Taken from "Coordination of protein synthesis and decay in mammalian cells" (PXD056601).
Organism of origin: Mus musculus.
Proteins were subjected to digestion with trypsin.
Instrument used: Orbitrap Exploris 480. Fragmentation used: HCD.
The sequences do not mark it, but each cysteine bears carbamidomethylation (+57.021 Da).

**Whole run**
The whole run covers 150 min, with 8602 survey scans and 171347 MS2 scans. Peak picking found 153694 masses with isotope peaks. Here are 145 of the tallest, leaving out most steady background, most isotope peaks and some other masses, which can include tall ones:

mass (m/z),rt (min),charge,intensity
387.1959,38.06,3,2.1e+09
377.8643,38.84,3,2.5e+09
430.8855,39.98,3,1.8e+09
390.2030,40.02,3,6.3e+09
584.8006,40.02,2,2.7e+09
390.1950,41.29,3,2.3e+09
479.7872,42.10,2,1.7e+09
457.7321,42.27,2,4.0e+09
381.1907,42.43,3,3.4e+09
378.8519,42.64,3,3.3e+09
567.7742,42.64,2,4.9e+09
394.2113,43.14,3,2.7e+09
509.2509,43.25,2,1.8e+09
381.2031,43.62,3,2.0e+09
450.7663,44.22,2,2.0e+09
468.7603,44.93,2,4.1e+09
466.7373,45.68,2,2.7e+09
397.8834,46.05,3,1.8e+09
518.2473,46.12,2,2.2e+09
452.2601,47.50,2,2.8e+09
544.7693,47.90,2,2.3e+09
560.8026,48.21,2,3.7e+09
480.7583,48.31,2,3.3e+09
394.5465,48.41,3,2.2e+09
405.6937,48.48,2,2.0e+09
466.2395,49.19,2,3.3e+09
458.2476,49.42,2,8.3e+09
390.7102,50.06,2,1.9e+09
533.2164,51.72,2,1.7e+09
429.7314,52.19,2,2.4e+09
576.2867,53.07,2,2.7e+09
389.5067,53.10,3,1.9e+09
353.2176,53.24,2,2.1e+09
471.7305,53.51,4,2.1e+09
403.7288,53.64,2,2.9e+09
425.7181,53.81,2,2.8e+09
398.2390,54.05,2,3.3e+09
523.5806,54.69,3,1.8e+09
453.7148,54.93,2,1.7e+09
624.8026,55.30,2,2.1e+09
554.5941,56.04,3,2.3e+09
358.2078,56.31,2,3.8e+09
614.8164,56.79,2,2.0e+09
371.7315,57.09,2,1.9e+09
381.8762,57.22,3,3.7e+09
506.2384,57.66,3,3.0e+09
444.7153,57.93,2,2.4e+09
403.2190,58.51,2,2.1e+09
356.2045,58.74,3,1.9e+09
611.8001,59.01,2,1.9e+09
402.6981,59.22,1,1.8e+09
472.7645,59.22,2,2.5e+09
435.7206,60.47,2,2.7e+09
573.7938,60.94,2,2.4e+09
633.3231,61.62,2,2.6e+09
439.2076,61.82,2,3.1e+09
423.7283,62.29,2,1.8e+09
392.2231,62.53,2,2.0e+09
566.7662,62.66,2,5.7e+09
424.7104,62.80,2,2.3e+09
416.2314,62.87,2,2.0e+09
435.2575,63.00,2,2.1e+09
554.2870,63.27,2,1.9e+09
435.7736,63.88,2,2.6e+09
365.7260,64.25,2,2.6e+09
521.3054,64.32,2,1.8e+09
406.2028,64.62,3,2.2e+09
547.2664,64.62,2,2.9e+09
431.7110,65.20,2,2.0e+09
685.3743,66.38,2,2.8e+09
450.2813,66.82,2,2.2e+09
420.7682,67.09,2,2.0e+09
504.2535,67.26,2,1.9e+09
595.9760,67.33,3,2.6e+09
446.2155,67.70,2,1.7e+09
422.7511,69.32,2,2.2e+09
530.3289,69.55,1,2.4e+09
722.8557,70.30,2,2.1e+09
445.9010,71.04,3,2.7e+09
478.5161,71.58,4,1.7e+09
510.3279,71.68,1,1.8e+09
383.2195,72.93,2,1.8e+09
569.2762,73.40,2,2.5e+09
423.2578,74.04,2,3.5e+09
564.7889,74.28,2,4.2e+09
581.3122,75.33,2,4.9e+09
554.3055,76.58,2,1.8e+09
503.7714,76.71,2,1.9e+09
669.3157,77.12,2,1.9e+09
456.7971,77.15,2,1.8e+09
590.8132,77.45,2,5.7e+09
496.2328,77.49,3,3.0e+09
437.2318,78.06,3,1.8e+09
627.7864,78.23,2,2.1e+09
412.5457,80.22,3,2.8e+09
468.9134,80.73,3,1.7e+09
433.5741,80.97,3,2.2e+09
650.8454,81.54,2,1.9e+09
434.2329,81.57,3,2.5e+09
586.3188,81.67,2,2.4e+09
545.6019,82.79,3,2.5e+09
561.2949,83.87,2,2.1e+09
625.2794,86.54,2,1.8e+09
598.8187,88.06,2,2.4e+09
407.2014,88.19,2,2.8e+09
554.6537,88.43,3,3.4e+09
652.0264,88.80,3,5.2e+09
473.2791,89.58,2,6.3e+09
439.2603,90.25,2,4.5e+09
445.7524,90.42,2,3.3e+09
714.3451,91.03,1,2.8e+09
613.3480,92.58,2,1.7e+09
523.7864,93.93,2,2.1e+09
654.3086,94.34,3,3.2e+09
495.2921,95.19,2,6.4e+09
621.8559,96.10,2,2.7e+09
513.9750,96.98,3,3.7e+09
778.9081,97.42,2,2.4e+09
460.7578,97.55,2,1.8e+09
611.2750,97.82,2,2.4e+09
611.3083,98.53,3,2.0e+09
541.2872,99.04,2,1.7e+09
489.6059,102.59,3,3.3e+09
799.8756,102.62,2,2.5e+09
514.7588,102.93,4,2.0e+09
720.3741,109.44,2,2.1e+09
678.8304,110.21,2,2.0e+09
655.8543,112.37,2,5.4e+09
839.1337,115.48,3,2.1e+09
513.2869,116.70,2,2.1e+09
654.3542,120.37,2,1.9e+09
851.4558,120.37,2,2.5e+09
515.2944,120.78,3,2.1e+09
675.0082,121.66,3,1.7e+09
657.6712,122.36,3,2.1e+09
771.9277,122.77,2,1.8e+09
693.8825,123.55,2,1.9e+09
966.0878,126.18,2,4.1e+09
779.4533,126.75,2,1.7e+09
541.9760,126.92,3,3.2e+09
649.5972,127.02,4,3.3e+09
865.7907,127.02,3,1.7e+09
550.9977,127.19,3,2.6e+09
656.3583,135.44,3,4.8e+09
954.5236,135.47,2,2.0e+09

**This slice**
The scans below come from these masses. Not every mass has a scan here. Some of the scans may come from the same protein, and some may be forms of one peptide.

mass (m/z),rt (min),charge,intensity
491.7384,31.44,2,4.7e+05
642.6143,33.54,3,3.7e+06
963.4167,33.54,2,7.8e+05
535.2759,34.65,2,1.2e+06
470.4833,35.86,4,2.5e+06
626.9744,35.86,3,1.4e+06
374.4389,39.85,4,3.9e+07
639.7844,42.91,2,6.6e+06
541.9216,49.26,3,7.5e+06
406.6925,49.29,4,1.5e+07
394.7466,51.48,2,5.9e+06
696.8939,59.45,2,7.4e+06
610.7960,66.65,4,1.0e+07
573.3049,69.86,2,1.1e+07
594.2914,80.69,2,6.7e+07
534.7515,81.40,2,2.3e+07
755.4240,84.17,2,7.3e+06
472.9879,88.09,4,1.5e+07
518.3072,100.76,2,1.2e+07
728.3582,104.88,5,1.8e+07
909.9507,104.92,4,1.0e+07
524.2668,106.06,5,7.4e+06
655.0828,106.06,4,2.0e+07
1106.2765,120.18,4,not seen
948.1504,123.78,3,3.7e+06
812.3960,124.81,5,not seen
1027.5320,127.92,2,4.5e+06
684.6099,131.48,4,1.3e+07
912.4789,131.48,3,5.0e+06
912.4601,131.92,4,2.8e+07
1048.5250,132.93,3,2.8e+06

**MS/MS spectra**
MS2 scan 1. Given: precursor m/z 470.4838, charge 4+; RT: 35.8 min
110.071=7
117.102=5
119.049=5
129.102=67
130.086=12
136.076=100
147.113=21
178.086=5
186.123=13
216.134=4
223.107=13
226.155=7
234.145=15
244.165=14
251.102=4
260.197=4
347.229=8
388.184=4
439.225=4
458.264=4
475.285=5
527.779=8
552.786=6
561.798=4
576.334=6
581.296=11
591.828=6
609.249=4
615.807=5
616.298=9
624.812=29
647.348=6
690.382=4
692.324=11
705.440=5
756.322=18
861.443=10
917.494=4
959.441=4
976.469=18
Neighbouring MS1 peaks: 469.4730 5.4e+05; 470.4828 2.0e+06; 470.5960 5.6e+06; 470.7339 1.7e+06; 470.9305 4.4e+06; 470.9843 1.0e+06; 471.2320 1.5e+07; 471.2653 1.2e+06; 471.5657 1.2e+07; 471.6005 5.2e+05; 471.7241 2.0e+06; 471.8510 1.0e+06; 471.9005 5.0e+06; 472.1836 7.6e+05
Candidate: NSADCATDNPKPHKVPK (about even)
Ion assignments:
110.071 → immonium H
129.102 → y1-H2O
130.086 → y1-NH3
147.113 → y1
226.155 → y2-H2O
244.165 → y2
705.440 → y6
Probable second peptide in the scan: YSGKDGNNTQLSK (3+), giving y2 234.145, b2 251.102, y3 347.229, y4 475.285, y5 576.334, y6 690.382, y8 861.443, y9 976.469

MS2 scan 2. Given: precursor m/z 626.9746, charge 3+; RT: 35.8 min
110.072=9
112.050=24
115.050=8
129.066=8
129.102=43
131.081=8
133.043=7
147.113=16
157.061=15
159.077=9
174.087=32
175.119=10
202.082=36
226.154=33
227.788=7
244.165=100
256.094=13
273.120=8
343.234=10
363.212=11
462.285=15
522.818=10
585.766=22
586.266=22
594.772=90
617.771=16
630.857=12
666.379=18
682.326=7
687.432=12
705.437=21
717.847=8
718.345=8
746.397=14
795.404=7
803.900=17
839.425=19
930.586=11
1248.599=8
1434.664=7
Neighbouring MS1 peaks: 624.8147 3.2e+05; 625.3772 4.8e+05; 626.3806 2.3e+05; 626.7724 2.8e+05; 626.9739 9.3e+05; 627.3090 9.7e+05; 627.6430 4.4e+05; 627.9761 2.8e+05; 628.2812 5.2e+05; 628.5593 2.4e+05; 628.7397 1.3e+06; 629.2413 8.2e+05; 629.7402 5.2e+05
Candidate: NSADCATDNPKPHKVPK (almost certain)
Ion assignments:
110.072 → immonium H
129.102 → y1-H2O
131.081 → int(SA-CO)
133.043 → immonium C(cam)
147.113 → y1
159.077 → int(SA)
174.087 → a2
202.082 → b2
226.154 → y2-H2O
244.165 → y2
256.094 → b3-NH3
273.120 → b3
343.234 → y3
363.212 → int(KPH)
462.285 → int(PHKV)
522.818 → y9++
630.857 → y11++
666.379 → y12++
687.432 → int(PKPHKV)
705.437 → y6
746.397 → y13++
803.900 → y14++
839.425 → y15++
930.586 → y8

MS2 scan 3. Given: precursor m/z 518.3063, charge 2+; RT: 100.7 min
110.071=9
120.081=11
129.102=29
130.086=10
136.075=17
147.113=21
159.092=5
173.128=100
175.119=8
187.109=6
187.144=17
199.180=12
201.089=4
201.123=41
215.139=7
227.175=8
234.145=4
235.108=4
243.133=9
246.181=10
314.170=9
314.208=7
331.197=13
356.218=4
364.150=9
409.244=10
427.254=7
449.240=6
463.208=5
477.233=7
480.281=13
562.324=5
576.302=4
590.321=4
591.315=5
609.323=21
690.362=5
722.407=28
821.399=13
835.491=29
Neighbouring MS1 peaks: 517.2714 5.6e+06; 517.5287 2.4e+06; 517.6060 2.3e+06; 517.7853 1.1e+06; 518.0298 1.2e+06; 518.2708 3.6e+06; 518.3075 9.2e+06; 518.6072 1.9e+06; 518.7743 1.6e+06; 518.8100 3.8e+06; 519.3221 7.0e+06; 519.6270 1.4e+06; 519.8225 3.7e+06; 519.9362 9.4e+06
Candidate: SLLLEAYVK (almost certain)
Ion assignments:
129.102 → y1-H2O
130.086 → y1-NH3
136.075 → immonium Y
147.113 → y1
173.128 → a2
199.180 → int(LL-CO)
201.089 → int(EA)
201.123 → b2
215.139 → int(LE-CO)
227.175 → int(LL)
235.108 → int(AY)
243.133 → int(LE)
246.181 → y2
314.170 → int(LEA)
314.208 → b3
356.218 → int(LLE)
364.150 → int(EAY)
409.244 → y3
427.254 → int(LLEA)
477.233 → int(LEAY)
480.281 → y4
591.315 → y5-H2O
609.323 → y5
722.407 → y6
835.491 → y7

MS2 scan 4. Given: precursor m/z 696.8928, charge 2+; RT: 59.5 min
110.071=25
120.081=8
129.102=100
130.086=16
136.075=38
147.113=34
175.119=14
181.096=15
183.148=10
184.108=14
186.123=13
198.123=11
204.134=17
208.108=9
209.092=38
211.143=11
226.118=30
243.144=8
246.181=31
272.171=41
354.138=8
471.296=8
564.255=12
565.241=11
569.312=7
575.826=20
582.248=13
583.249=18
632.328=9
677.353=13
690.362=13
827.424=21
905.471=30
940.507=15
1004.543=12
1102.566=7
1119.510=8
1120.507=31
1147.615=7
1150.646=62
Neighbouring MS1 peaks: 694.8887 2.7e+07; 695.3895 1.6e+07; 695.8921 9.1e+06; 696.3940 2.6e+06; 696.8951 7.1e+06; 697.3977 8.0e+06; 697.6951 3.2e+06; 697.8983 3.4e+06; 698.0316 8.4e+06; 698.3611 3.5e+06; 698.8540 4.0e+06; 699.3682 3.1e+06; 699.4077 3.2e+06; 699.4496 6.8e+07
Candidate: NKPILHTDLDVK (almost certain)
Ion assignments:
110.071 → immonium H
129.102 → y1-H2O
130.086 → y1-NH3
147.113 → y1
226.118 → b2-NH3
243.144 → b2
246.181 → y2
354.138 → int(HTD)
575.826 → y10++
690.362 → y6
827.424 → y7
940.507 → y8
1147.615 → b10
1150.646 → y10

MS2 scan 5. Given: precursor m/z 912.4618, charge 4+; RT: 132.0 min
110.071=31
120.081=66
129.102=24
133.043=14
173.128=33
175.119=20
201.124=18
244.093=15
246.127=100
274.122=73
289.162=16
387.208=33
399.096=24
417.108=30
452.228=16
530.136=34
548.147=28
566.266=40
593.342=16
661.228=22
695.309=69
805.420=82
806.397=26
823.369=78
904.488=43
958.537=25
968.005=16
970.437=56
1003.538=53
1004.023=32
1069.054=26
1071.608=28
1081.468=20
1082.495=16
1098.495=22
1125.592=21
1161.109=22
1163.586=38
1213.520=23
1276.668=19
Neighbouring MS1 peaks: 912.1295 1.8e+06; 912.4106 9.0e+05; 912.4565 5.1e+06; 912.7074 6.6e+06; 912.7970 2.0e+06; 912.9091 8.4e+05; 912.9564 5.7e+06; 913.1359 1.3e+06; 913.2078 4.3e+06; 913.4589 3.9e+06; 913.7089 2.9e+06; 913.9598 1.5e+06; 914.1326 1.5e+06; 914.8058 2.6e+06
Candidate: CLIADFSKPEAPLEIHLAMLALDQFQENYNR (highly likely)
Ion assignments:
110.071 → immonium H
120.081 → immonium F
133.043 → a1
175.119 → y1
244.093 → int(DQ)
246.127 → a2
274.122 → b2
289.162 → y2
387.208 → b3
452.228 → y3
566.266 → y4
695.309 → y5
823.369 → y6
968.005 → b17++
970.437 → y7
1069.054 → b19++
1081.468 → y8-NH3
1098.495 → y8
1125.592 → b20++
1161.109 → b21++
1213.520 → y9

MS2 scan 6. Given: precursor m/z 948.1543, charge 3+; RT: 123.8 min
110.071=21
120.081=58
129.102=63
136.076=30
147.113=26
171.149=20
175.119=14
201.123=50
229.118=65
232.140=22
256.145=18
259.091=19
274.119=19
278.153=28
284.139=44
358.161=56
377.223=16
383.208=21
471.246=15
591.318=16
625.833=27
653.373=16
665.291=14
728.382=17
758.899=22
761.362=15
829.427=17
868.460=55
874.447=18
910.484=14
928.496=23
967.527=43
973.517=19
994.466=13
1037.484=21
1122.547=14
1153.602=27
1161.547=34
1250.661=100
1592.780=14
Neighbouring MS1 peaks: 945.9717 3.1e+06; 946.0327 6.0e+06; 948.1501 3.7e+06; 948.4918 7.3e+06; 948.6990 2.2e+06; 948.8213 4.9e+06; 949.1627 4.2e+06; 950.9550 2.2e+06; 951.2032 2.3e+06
Candidate: VEELKETVKEEFMPWVSQYLVMK (almost certain)
Ion assignments:
120.081 → immonium F
129.102 → y1-H2O
136.076 → immonium Y
147.113 → y1
201.123 → a2
229.118 → b2
256.145 → int(PW-CO)
259.091 → int(EE)
278.153 → y2
284.139 → int(PW)
358.161 → b3
377.223 → y3
383.208 → int(PWV)
471.246 → b4
625.833 → y10++
653.373 → y5
728.382 → b6
761.362 → int(PWVSQY)
829.427 → b7
868.460 → y7
910.484 → b8-H2O
928.496 → b8
967.527 → y8
1122.547 → y18++
1153.602 → y9
1250.661 → y10
1592.780 → b13

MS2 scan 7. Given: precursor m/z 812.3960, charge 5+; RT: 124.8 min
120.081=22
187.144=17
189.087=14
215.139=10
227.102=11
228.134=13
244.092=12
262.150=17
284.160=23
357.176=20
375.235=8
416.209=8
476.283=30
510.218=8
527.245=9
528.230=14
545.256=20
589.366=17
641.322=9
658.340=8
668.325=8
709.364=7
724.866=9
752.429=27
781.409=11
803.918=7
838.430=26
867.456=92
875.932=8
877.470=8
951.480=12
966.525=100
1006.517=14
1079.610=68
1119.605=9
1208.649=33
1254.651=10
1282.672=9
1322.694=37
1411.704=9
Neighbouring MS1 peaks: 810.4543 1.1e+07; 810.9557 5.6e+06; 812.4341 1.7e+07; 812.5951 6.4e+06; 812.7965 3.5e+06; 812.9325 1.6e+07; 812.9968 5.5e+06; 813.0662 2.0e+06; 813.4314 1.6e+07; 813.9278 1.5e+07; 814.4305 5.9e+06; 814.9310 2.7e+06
Candidate: HAEGQLSFIQHSLINPEVFCFADYPCHTVATDILK (highly likely)
Ion assignments:
120.081 → immonium F
187.144 → y3++
668.325 → b12++
709.364 → y12++
724.866 → b13++
781.409 → b14++
838.430 → b15++
875.932 → y15++
951.480 → b17++
1254.651 → y11

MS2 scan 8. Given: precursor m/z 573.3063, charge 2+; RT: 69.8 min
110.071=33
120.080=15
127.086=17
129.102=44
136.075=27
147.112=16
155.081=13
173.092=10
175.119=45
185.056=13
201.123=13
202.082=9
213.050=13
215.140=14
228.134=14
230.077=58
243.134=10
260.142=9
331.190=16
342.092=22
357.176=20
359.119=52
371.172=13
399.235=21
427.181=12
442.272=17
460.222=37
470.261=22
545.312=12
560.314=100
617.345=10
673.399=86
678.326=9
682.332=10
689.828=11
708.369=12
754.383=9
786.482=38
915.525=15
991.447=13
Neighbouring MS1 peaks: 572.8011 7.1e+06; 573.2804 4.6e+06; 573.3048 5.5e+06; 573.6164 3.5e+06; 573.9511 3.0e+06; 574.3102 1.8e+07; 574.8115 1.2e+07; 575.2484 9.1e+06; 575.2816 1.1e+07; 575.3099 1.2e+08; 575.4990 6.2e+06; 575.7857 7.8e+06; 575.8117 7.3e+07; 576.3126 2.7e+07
Candidate: no peptide assigned

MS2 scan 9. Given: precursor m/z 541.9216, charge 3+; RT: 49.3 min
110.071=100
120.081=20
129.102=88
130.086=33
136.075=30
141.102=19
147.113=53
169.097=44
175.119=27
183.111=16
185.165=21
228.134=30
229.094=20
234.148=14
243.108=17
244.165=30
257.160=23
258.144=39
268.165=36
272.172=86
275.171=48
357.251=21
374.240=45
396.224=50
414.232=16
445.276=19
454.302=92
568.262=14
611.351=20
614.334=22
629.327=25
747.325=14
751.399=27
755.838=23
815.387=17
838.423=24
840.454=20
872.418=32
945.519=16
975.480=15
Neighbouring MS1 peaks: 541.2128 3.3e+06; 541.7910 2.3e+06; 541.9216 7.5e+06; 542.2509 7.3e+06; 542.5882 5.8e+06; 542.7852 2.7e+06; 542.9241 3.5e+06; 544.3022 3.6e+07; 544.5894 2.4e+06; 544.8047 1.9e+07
Candidate: INNFCHSHCPPIK (almost certain)
Ion assignments:
110.071 → immonium H
120.081 → immonium F
129.102 → y1-H2O
130.086 → y1-NH3
147.113 → y1
228.134 → b2
357.251 → y3
454.302 → y4
568.262 → y9++
614.334 → y5
747.325 → y12-NH3++
751.399 → y6
755.838 → y12++
838.423 → y7
975.480 → y8

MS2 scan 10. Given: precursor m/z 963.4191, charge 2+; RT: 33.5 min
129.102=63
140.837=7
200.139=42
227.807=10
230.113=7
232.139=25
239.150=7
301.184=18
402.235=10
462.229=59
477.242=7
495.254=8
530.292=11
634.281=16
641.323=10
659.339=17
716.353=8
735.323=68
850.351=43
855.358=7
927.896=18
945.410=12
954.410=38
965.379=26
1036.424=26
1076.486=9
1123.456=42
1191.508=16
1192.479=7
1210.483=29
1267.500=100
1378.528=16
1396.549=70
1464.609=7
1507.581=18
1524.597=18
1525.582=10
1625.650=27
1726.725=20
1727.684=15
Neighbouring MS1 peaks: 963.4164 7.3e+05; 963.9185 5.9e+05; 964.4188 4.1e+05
Candidate: AKTTQEGSSADDTGDTEGR (almost certain)
Ion assignments:
200.139 → b2
230.113 → int(TQ)
232.139 → y2
301.184 → b3
402.235 → b4
462.229 → y4
530.292 → b5
634.281 → y6
641.323 → b6-H2O
659.339 → b6
716.353 → b7
735.323 → y7
850.351 → y8
927.896 → y18++
954.410 → precursor-H2O++
965.379 → y9
1036.424 → y10
1076.486 → b11
1123.456 → y11
1191.508 → b12
1192.479 → y12-H2O
1210.483 → y12
1267.500 → y13
1378.528 → y14-H2O
1396.549 → y14
1464.609 → b15
1507.581 → y15-NH3
1524.597 → y15
1625.650 → y16
1726.725 → y17

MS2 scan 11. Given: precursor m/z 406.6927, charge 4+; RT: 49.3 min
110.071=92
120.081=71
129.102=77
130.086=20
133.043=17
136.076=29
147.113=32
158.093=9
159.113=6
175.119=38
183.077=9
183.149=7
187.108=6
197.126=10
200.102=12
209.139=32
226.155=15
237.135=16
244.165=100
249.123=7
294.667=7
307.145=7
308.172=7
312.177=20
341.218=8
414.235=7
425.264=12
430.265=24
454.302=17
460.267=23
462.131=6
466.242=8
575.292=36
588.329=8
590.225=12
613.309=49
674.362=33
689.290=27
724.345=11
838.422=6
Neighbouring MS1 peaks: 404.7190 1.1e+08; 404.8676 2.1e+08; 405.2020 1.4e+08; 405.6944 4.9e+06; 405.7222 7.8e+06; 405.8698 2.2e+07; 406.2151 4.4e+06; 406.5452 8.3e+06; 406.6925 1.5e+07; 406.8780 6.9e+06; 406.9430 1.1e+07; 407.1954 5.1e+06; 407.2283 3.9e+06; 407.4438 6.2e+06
The same neutral mass as scan 9, in a different charge state and at about the same time. Recurring here: that scan's y1, y4 and y7.
Candidate: INNFCHSHCPPIK (more likely than not) or INNFCHSHCPIPK (less likely)
The order of two neighbouring residues is in doubt.
Ion assignments (top candidate):
110.071 → immonium H
120.081 → immonium F
129.102 → y1-H2O
130.086 → y1-NH3
133.043 → immonium C(cam)
147.113 → y1
454.302 → y4
838.422 → y7

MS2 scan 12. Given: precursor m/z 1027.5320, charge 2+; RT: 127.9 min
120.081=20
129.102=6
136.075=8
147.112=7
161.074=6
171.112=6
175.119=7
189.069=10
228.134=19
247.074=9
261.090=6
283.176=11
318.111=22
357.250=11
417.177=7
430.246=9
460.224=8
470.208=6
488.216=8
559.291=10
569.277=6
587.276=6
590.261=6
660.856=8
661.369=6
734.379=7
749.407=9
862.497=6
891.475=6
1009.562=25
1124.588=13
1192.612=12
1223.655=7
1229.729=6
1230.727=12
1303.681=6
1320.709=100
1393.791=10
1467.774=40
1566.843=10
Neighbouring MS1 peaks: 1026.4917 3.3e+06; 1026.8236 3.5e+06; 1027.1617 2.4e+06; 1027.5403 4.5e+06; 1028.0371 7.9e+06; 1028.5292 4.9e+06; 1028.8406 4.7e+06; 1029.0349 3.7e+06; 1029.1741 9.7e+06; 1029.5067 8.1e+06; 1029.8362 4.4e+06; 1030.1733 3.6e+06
Candidate: GLGMEVFPVDFIYRPWK (almost certain)
Ion assignments:
120.081 → immonium F
129.102 → y1-H2O
136.075 → immonium Y
147.112 → y1
161.074 → int(GM-CO)
171.112 → b2
189.069 → int(GM)
228.134 → b3
261.090 → int(ME)
318.111 → int(GME)
417.177 → int(GMEV)
430.246 → y3
460.224 → a5
470.208 → b5-H2O
488.216 → b5
569.277 → b6-H2O
660.856 → y10++
749.407 → y5
862.497 → y6
1009.562 → y7
1124.588 → y8
1223.655 → y9
1303.681 → y10-NH3
1320.709 → y10
1467.774 → y11
1566.843 → y12

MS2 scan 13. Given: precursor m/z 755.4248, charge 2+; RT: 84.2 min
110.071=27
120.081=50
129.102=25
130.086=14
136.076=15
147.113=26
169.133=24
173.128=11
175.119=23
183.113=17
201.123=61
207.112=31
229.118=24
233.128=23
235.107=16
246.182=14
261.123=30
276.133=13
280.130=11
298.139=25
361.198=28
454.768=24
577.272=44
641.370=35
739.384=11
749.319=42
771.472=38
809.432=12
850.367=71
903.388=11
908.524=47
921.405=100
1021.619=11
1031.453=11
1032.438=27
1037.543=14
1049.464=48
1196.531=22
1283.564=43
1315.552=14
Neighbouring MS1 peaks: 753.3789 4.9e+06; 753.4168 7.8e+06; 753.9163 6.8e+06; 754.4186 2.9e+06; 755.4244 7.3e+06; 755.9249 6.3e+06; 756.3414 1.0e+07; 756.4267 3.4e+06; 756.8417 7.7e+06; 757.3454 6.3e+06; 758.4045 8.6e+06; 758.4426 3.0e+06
Candidate: LDPYLHGGIAVQVK (almost certain)
Ion assignments:
110.071 → immonium H
129.102 → y1-H2O
130.086 → y1-NH3
136.076 → immonium Y
147.113 → y1
201.123 → a2
229.118 → b2
246.182 → y2
454.768 → y9++
641.370 → y12++
739.384 → b6
771.472 → y8
908.524 → y9
1021.619 → y10
1037.543 → b10
Probable second peptide in the scan: EVSFQATGDSEWR (2+), giving y1 175.119, y2 361.198, y4 577.272, y6 749.319, y7 850.367, y8 921.405, y9 1049.464, y10 1196.531, y11 1283.564

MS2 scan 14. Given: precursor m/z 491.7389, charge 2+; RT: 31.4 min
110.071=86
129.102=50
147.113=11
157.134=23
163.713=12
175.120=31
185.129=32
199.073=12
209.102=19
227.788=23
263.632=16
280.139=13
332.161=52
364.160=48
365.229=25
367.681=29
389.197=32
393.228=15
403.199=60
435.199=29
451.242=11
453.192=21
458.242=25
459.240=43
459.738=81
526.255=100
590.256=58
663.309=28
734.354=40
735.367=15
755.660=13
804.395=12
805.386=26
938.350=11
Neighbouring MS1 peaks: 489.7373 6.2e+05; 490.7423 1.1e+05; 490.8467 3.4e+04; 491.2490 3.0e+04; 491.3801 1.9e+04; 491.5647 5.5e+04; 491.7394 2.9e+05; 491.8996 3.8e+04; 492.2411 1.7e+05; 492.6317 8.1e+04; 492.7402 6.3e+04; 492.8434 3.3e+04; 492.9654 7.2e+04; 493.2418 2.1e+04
Candidate: IAAHHMM[Oxidation]R (about even) or IAAHHM[Oxidation]MR (about even)
Localization is not certain.
Ion assignments (top candidate):
110.071 → immonium H
157.134 → a2
175.120 → y1
185.129 → b2
332.161 → y5-CH4SO++
364.160 → y5++
365.229 → a4
389.197 → y3-CH4SO
393.228 → b4
403.199 → y7-CH4SO++
435.199 → y7++
453.192 → y3
526.255 → y4-CH4SO
590.256 → y4
734.354 → y6-CH4SO
805.386 → y7-CH4SO

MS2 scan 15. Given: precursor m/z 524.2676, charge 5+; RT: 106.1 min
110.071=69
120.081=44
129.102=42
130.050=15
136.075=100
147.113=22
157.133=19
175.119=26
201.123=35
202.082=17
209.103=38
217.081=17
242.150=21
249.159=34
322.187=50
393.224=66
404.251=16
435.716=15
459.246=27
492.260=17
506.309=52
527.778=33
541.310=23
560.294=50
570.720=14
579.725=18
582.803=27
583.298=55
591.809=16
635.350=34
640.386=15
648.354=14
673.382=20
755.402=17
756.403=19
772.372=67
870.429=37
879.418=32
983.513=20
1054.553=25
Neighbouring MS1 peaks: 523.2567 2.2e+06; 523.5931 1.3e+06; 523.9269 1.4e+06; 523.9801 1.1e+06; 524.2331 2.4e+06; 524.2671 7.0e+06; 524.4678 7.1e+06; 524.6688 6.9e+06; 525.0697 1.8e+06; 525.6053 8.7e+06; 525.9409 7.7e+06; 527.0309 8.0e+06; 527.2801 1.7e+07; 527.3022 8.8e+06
Candidate: AHLALEEDLNSEIQALDDVHKEK (almost certain)
Ion assignments:
110.071 → immonium H
129.102 → y1-H2O
147.113 → y1
202.082 → int(NS)
209.103 → b2
217.081 → int(SE)
242.150 → int(IQ)
322.187 → b3
393.224 → b4
404.251 → y3
435.716 → y7++
492.260 → y8++
506.309 → b5
527.778 → y9++
541.310 → y4
582.803 → y10-H2O++
583.298 → y10-NH3++
591.809 → y10++
635.350 → b6
648.354 → y11++
755.402 → y6
870.429 → y7
879.418 → b8
983.513 → y8
1054.553 → y9

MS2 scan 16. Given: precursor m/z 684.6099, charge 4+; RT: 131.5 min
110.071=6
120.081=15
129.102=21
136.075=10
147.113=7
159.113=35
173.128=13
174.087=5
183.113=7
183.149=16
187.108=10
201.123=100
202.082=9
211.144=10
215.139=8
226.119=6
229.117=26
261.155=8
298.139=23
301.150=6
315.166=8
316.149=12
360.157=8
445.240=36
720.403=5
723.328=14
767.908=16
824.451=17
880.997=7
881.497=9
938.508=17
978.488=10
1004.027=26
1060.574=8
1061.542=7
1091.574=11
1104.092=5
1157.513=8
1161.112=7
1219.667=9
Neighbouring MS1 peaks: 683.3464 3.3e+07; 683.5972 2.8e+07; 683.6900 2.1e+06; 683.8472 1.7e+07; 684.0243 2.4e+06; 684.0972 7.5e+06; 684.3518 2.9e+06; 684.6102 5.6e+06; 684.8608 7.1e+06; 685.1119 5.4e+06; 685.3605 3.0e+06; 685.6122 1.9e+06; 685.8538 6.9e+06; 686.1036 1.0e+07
Candidate: DLSVNSLMDILSEVKIEEFKPSNK (almost certain)
Ion assignments:
120.081 → immonium F
129.102 → y1-H2O
147.113 → y1
159.113 → int(SV-CO)
174.087 → int(NS-CO)
187.108 → int(SV)
201.123 → a2
202.082 → int(NS)
229.117 → b2
261.155 → y2
298.139 → b3-H2O
301.150 → int(SVN)
315.166 → int(NSL)
316.149 → b3
360.157 → int(LMD)
445.240 → y4
720.403 → y6
767.908 → y13++
824.451 → y14++
880.997 → y15++
881.497 → y15++ M+1
938.508 → y16++
978.488 → y8
1004.027 → y17++
1060.574 → y18++
1091.574 → y9
1104.092 → y19++
1161.112 → y20++
1219.667 → y10

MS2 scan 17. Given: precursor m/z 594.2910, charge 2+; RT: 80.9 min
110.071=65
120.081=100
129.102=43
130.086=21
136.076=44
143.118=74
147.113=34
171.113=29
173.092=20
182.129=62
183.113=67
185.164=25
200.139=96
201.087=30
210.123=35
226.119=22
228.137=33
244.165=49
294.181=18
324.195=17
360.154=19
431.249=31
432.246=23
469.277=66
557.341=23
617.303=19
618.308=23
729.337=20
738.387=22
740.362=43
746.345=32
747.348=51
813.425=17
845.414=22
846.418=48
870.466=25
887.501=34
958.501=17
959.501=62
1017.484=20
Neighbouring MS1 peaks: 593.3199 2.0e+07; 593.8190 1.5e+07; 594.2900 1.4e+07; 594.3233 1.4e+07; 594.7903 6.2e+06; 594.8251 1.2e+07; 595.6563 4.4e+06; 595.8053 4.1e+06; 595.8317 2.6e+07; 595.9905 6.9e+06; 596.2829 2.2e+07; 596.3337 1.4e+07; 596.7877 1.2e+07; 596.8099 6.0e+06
Candidate: VAGGYPFDAYK (highly likely)
Ion assignments:
120.081 → immonium F
129.102 → y1-H2O
130.086 → y1-NH3
136.076 → immonium Y
143.118 → a2
147.113 → y1
171.113 → b2
200.139 → a3
210.123 → b3-H2O
228.137 → b3
360.154 → int(PFD)
740.362 → y6

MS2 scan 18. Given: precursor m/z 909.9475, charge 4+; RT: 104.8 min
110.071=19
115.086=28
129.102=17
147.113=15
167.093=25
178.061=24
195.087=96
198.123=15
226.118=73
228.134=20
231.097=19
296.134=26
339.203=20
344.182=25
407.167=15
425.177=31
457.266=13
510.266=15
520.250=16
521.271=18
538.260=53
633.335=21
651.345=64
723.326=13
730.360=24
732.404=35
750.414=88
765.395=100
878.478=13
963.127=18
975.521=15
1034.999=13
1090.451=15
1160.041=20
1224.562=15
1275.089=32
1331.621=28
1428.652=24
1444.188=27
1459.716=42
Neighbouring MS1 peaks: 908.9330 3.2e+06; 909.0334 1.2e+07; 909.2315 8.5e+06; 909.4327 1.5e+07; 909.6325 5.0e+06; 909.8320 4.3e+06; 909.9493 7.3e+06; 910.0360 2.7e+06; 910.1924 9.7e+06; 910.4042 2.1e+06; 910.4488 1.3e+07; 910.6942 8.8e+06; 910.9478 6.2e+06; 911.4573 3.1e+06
Candidate: GHTEIIVPQLTESYNSHRDPPEEEIPFCTLK (almost certain)
Ion assignments:
110.071 → immonium H
129.102 → y1-H2O
147.113 → y1
167.093 → a2
195.087 → b2
198.123 → int(PQ-CO)
226.118 → int(PQ)
231.097 → int(TE)
296.134 → b3
339.203 → int(PQL)
344.182 → int(TEI)
407.167 → b4-H2O
425.177 → b4
457.266 → int(TEII)
510.266 → a5
520.250 → b5-H2O
521.271 → y4
538.260 → b5
633.335 → b6-H2O
651.345 → b6
730.360 → y12++
732.404 → b7-H2O
750.414 → b7
765.395 → y6
878.478 → y7
963.127 → y24+++
975.521 → b9
1034.999 → y17++
1160.041 → y19++
1224.562 → y20++
1275.089 → y21++
1331.621 → y22++
1444.188 → y24++
1459.716 → y12

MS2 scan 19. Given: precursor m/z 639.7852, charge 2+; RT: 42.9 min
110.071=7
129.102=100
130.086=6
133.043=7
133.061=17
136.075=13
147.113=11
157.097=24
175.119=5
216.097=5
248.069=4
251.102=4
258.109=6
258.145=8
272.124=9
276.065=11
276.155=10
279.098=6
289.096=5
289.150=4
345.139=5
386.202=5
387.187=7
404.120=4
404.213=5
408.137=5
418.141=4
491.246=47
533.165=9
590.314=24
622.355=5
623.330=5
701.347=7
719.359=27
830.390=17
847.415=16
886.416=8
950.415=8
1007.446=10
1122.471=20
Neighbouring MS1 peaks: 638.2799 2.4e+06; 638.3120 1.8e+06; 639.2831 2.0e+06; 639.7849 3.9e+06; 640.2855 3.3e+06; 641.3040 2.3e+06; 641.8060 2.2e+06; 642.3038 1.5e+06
Candidate: GVDCQEVSQEK (almost certain)
Ion assignments:
129.102 → a2
130.086 → y1-NH3
133.043 → immonium C(cam)
147.113 → y1
157.097 → b2
216.097 → int(SQ)
248.069 → int(DC-CO)
258.109 → int(QE)
258.145 → y2-H2O
272.124 → b3
276.065 → int(DC)
276.155 → y2
289.096 → int(CQ)
345.139 → int(SQE)
386.202 → y3-H2O
387.187 → y3-NH3
404.213 → y3
418.141 → int(CQE)
491.246 → y4
533.165 → int(DCQE)
590.314 → y5
701.347 → y6-H2O
719.359 → y6
830.390 → y7-NH3
847.415 → y7
1007.446 → y8
1122.471 → y9

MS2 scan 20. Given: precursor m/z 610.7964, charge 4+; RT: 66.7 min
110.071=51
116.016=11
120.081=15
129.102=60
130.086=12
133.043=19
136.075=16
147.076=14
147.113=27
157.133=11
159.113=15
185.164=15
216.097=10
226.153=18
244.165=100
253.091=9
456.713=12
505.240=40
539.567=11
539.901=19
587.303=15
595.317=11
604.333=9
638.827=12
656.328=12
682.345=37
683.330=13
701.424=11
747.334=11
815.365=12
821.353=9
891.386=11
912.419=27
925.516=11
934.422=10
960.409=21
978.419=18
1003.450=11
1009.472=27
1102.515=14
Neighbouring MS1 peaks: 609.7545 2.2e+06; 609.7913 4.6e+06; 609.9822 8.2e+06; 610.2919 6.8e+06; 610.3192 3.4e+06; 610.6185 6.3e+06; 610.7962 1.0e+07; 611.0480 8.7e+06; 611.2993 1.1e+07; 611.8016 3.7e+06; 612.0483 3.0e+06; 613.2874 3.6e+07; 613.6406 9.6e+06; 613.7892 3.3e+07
Candidate: KLEESCSGSVSSTYSHSALSVPK (almost certain)
Ion assignments:
110.071 → immonium H
129.102 → y1-H2O
130.086 → y1-NH3
133.043 → immonium C(cam)
136.075 → immonium Y
147.113 → y1
226.153 → y2-H2O
244.165 → y2
587.303 → b5
595.317 → y11++
638.827 → y12++
682.345 → y13++
701.424 → y7
747.334 → b6
891.386 → b8
925.516 → y9
960.409 → b9-H2O
978.419 → b9

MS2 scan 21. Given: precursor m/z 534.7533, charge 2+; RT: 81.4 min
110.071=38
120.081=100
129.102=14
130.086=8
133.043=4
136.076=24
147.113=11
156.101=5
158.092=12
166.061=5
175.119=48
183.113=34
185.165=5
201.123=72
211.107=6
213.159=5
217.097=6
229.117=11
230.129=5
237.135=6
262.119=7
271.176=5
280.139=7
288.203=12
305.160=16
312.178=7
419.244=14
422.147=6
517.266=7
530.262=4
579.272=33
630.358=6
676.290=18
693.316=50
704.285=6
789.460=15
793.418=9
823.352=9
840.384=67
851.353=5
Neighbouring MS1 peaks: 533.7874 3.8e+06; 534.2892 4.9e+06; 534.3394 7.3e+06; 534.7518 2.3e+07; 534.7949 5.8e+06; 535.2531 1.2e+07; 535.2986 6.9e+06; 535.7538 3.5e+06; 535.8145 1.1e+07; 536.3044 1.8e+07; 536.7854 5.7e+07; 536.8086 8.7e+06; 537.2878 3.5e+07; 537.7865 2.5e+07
Candidate: EVFNCMLR (almost certain)
Ion assignments:
120.081 → immonium F
133.043 → immonium C(cam)
158.092 → y1-NH3
175.119 → y1
201.123 → a2
211.107 → b2-H2O
229.117 → b2
262.119 → int(FN)
271.176 → y2-NH3
288.203 → y2
419.244 → y3
422.147 → int(FNC)
579.272 → y4
676.290 → y5-NH3
693.316 → y5
823.352 → y6-NH3
840.384 → y6

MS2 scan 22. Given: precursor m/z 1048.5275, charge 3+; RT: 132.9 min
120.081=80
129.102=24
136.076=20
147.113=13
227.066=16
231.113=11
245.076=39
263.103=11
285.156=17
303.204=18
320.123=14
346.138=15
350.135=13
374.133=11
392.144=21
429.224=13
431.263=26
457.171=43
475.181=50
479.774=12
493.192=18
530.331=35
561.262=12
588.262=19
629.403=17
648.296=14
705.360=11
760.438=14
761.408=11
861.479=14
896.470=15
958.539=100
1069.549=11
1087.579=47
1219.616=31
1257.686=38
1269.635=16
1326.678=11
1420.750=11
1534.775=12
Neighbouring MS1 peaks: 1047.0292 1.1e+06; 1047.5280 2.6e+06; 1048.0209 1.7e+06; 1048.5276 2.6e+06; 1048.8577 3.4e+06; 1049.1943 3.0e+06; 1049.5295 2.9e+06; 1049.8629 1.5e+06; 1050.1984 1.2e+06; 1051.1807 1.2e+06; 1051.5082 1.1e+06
Candidate: EDFTLSDFINAVKENYGIEPTMVVQGVK (almost certain)
Ion assignments:
120.081 → immonium F
129.102 → y1-H2O
136.076 → immonium Y
147.113 → y1
227.066 → b2-H2O
245.076 → b2
263.103 → int(DF)
285.156 → int(NAV)
303.204 → y3
350.135 → int(SDF)
374.133 → b3-H2O
392.144 → b3
431.263 → y4
475.181 → b4-H2O
479.774 → y9++
493.192 → b4
530.331 → y5
588.262 → b5-H2O
629.403 → y6
760.438 → y7
861.479 → y8
896.470 → y16++
958.539 → y9
1087.579 → y10
1257.686 → y12
1269.635 → y23++
1420.750 → y13
1534.775 → y14

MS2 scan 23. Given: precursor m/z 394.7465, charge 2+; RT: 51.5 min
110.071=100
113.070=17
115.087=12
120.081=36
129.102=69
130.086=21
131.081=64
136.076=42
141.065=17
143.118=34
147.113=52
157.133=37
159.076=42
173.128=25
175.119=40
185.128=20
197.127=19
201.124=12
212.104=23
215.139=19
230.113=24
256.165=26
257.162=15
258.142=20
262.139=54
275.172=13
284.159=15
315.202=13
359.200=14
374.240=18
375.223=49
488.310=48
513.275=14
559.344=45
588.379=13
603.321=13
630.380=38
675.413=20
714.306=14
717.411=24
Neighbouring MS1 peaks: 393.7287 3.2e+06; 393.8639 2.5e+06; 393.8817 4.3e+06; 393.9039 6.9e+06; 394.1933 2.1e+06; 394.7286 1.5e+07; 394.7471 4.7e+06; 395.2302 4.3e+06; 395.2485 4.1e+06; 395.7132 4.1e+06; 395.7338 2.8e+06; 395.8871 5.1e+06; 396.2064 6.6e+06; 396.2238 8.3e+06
Candidate: LSTLVQK (almost certain)
Ion assignments:
129.102 → y1-H2O
130.086 → y1-NH3
147.113 → y1
173.128 → a2
201.124 → b2
257.162 → y2-H2O
258.142 → y2-NH3
275.172 → y2
284.159 → b3-H2O
374.240 → y3
588.379 → y5
675.413 → y6

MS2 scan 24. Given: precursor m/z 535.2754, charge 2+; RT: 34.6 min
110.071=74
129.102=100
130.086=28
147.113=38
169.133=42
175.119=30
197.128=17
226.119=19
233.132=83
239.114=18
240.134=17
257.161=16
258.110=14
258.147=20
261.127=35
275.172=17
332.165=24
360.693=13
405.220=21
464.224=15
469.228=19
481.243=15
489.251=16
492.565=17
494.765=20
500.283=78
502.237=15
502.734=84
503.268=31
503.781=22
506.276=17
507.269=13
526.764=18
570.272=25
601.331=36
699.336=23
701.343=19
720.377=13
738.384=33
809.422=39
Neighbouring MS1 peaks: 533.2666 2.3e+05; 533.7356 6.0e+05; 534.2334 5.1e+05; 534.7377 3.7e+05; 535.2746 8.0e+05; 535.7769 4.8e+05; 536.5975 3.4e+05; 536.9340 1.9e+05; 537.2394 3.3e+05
Candidate: M[Oxidation]LAHTPQQK (almost certain)
Ion assignments:
110.071 → immonium H
129.102 → y1-H2O
130.086 → y1-NH3
147.113 → y1
197.128 → b2-CH4SO
226.119 → int(PQ)
233.132 → a2
239.114 → int(HT)
257.161 → y2-H2O
258.147 → y2-NH3
261.127 → b2
275.172 → y2
332.165 → b3
360.693 → y6-H2O++
405.220 → y7++
464.224 → int(HTPQ)
469.228 → b4
500.283 → y4
506.276 → b5-CH4SO
526.764 → precursor-NH3++
570.272 → b5
601.331 → y5
720.377 → y6-H2O
738.384 → y6
809.422 → y7

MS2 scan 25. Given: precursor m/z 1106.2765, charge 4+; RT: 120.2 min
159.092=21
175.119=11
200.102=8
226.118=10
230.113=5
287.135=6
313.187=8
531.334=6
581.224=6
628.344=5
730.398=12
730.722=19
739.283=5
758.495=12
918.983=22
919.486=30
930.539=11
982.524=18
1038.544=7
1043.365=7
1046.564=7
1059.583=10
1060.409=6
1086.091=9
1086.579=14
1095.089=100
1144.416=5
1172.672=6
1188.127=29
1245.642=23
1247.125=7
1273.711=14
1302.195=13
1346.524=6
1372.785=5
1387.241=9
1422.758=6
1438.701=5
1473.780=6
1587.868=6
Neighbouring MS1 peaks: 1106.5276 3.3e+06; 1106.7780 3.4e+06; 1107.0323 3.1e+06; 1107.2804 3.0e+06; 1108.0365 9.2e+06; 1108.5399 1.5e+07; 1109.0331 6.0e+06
Candidate: QAIDDDCNQTGQMTAGLLDWPQGTFASQVTLEGDKVKVER (almost certain)
Ion assignments:
159.092 → immonium W
175.119 → y1
200.102 → b2
226.118 → int(PQ)
230.113 → int(QT)
287.135 → y2-NH3
313.187 → b3
531.334 → y4
628.344 → y11-H2O++
730.398 → y20+++
758.495 → y6
930.539 → y8
982.524 → y18++
1043.365 → b9-NH3
1046.564 → y19++
1059.583 → y9
1060.409 → b9
1086.091 → y20-H2O++
1086.579 → y20-NH3++
1095.089 → y20++
1144.416 → b10-NH3
1172.672 → y10
1188.127 → y21++
1245.642 → y22++
1273.711 → y11
1302.195 → y23++
1346.524 → b12
1372.785 → y12
1387.241 → y25++
1422.758 → y26++
1587.868 → y14

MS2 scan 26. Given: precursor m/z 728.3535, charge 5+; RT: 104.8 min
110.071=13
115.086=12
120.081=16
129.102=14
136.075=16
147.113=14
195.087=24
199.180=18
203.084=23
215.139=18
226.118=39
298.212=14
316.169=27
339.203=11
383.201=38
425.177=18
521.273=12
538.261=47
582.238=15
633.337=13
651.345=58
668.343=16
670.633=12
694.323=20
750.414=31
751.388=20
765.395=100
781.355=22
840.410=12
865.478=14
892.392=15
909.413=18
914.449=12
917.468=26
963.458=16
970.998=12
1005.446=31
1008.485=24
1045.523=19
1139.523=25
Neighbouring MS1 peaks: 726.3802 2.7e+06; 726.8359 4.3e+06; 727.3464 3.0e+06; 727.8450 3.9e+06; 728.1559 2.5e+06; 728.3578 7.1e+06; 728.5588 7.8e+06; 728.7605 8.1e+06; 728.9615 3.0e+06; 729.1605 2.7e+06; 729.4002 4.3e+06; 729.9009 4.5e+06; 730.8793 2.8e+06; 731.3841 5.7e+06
Candidate: GHTEIIVPQLTESYN[Deamidated]SHRDPPEEEIPFCTLK (about even) or GHTEIIVPQ[Deamidated]LTESYNSHRDPPEEEIPFCTLK (less likely) or GHTEIIVPQLTESYNSHRDPPEEEIPFCTLK at M+1 (less likely)
Ion assignments (top candidate):
110.071 → immonium H
120.081 → immonium F
129.102 → y1-H2O
136.075 → immonium Y
147.113 → y1
195.087 → b2
215.139 → int(LT)
226.118 → int(PQ)
339.203 → int(PQL)
383.201 → y6++
425.177 → b4
521.273 → y4
538.261 → b5
582.238 → int(PPEEE)
633.337 → b6-H2O
651.345 → b6
668.343 → y5
750.414 → b7
765.395 → y6
963.458 → y24+++

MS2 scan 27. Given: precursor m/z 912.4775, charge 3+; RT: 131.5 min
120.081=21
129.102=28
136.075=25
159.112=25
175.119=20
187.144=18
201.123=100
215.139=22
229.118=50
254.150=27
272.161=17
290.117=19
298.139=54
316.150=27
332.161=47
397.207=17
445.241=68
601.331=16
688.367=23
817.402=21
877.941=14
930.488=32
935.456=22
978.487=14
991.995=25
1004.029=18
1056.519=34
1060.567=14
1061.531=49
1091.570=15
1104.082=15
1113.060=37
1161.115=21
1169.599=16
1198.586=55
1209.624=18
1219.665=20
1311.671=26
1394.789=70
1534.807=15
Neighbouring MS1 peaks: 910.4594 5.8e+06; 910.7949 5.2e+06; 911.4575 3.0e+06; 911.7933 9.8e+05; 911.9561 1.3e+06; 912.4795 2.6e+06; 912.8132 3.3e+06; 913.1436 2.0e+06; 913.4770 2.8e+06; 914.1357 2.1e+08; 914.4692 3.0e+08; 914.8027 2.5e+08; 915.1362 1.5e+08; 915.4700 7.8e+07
The same neutral mass as scan 16, in a different charge state and at about the same time. Recurring here: scan 16's y4, y8, y9, y10, y17++, y18++, y19++ and y20++.
Candidate: DLSVNSLMDILSEVKIEEFKPSNK (highly likely)
Ion assignments:
120.081 → immonium F
129.102 → y1-H2O
201.123 → a2
229.118 → b2
298.139 → b3-H2O
316.150 → b3
332.161 → int(SLM)
397.207 → b4-H2O
445.241 → y4
601.331 → y10-H2O++
978.487 → y8
1004.029 → y17++
1060.567 → y18++
1091.570 → y9
1104.082 → y19++
1161.115 → y20++
1219.665 → y10
1534.807 → y13

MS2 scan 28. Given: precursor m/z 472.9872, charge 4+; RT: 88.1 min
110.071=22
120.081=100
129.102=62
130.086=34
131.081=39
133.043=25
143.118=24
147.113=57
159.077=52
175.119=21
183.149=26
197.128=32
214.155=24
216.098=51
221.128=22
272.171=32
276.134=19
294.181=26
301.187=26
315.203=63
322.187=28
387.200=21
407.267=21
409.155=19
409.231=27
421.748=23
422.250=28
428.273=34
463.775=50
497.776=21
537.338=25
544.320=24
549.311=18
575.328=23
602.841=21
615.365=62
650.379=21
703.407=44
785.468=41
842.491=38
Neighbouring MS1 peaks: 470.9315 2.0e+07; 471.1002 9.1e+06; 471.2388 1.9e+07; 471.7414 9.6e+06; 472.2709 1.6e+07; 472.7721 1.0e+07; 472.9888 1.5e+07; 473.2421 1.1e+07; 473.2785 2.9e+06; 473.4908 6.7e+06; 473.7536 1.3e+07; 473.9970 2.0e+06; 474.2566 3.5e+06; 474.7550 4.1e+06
Candidate: TFCFEPLESQIKHPR (highly likely)
Ion assignments:
110.071 → immonium H
120.081 → immonium F
133.043 → immonium C(cam)
175.119 → y1
221.128 → a2
272.171 → y2
409.155 → b3
409.231 → y3
497.776 → y8++
602.841 → y10++

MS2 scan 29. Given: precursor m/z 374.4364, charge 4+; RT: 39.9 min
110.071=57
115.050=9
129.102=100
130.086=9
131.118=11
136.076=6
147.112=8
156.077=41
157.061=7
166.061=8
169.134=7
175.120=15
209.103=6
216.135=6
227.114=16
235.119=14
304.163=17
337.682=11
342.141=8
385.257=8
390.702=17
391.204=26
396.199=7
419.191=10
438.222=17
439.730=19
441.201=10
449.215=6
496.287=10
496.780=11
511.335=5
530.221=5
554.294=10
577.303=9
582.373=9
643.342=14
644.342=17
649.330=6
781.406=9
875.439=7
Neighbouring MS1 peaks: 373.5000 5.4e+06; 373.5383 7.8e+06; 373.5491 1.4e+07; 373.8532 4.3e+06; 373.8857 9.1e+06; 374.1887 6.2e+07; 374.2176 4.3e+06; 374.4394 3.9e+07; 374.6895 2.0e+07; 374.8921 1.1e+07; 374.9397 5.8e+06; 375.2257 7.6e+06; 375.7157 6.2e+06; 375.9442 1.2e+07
Candidate: KPDHVPVSSEDER (highly likely)
Ion assignments:
110.071 → immonium H
175.120 → y1
304.163 → y2
337.682 → b6++
419.191 → y3
449.215 → int(PDHV)
530.221 → y4-H2O
577.303 → b5

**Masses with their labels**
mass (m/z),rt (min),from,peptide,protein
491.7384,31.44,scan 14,IAAHHMM[Oxidation]R (site uncertain),Cnot1
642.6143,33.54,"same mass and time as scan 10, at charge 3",AKTTQEGSSADDTGDTEGR,Atrx
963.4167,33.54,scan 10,AKTTQEGSSADDTGDTEGR,Atrx
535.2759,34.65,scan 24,M[Oxidation]LAHTPQQK,Cnot1
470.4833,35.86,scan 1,NSADCATDNPKPHKVPK (uncertain),"Atrx, if the peptide is right"
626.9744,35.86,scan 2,NSADCATDNPKPHKVPK,Atrx
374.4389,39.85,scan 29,KPDHVPVSSEDER,Uba6
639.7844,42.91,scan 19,GVDCQEVSQEK,Atrx
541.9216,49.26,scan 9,INNFCHSHCPPIK,Uba6
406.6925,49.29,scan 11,INNFCHSHCPPIK (uncertain),"Uba6, if the peptide is right"
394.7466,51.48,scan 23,LSTLVQK,Atrx
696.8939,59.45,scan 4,NKPILHTDLDVK,Cnot1
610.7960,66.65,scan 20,KLEESCSGSVSSTYSHSALSVPK,Atrx
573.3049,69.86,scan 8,unassigned,-
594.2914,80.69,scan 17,VAGGYPFDAYK,Uba6
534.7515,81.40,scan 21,EVFNCMLR,Cnot1
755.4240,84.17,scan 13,LDPYLHGGIAVQVK,Uba6
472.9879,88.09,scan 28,TFCFEPLESQIKHPR,Uba6
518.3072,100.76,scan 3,SLLLEAYVK,Cnot1
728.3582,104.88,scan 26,GHTEIIVPQLTESYN[Deamidated]SHRDPPEEEIPFCTLK (only a guess),"Uba6, if the peptide is right"
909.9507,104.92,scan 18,GHTEIIVPQLTESYNSHRDPPEEEIPFCTLK,Uba6
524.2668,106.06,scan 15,AHLALEEDLNSEIQALDDVHKEK,Atrx
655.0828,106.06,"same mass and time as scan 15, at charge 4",AHLALEEDLNSEIQALDDVHKEK,Atrx
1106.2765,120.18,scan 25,QAIDDDCNQTGQMTAGLLDWPQGTFASQVTLEGDKVKVER,Etfb
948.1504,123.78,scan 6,VEELKETVKEEFMPWVSQYLVMK,Cnot1
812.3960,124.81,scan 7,HAEGQLSFIQHSLINPEVFCFADYPCHTVATDILK,Cnot1
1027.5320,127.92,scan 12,GLGMEVFPVDFIYRPWK,Cnot1
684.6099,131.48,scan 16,DLSVNSLMDILSEVKIEEFKPSNK,Uba6
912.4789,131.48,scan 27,DLSVNSLMDILSEVKIEEFKPSNK,Uba6
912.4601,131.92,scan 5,CLIADFSKPEAPLEIHLAMLALDQFQENYNR,Uba6
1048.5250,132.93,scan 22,EDFTLSDFINAVKENYGIEPTMVVQGVK,Uba6

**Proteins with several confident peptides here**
- Scans 2, 10, 15, 19, 20 and 23: 6 peptides of Transcriptional regulator ATRX (Atrx, Q61687). These scans cover residues 11-17, 329-351, 406-428, 594-604, 690-706 and 847-865 of its 2476 residues. Scan 1 may belong here too.
- Scans 3, 4, 6, 7, 12, 14, 21 and 24: 8 peptides of CCR4-NOT transcription complex subunit 1 (Cnot1, Q6ZQ08). These scans cover residues 384-435, 885-892, 1114-1136, 1206-1226, 1438-1445 and 2050-2058 of its 2375 residues.
- Scans 5, 9, 13, 16, 17, 18, 22, 27, 28 and 29: 9 peptides of Ubiquitin-like modifier-activating enzyme 6 (Uba6, Q8C7R4). These scans cover residues 170-182, 279-292, 296-341, 598-628, 777-800, 810-822, 912-922 and 964-991 of its 1053 residues. Scans 11 and 26 may belong here too.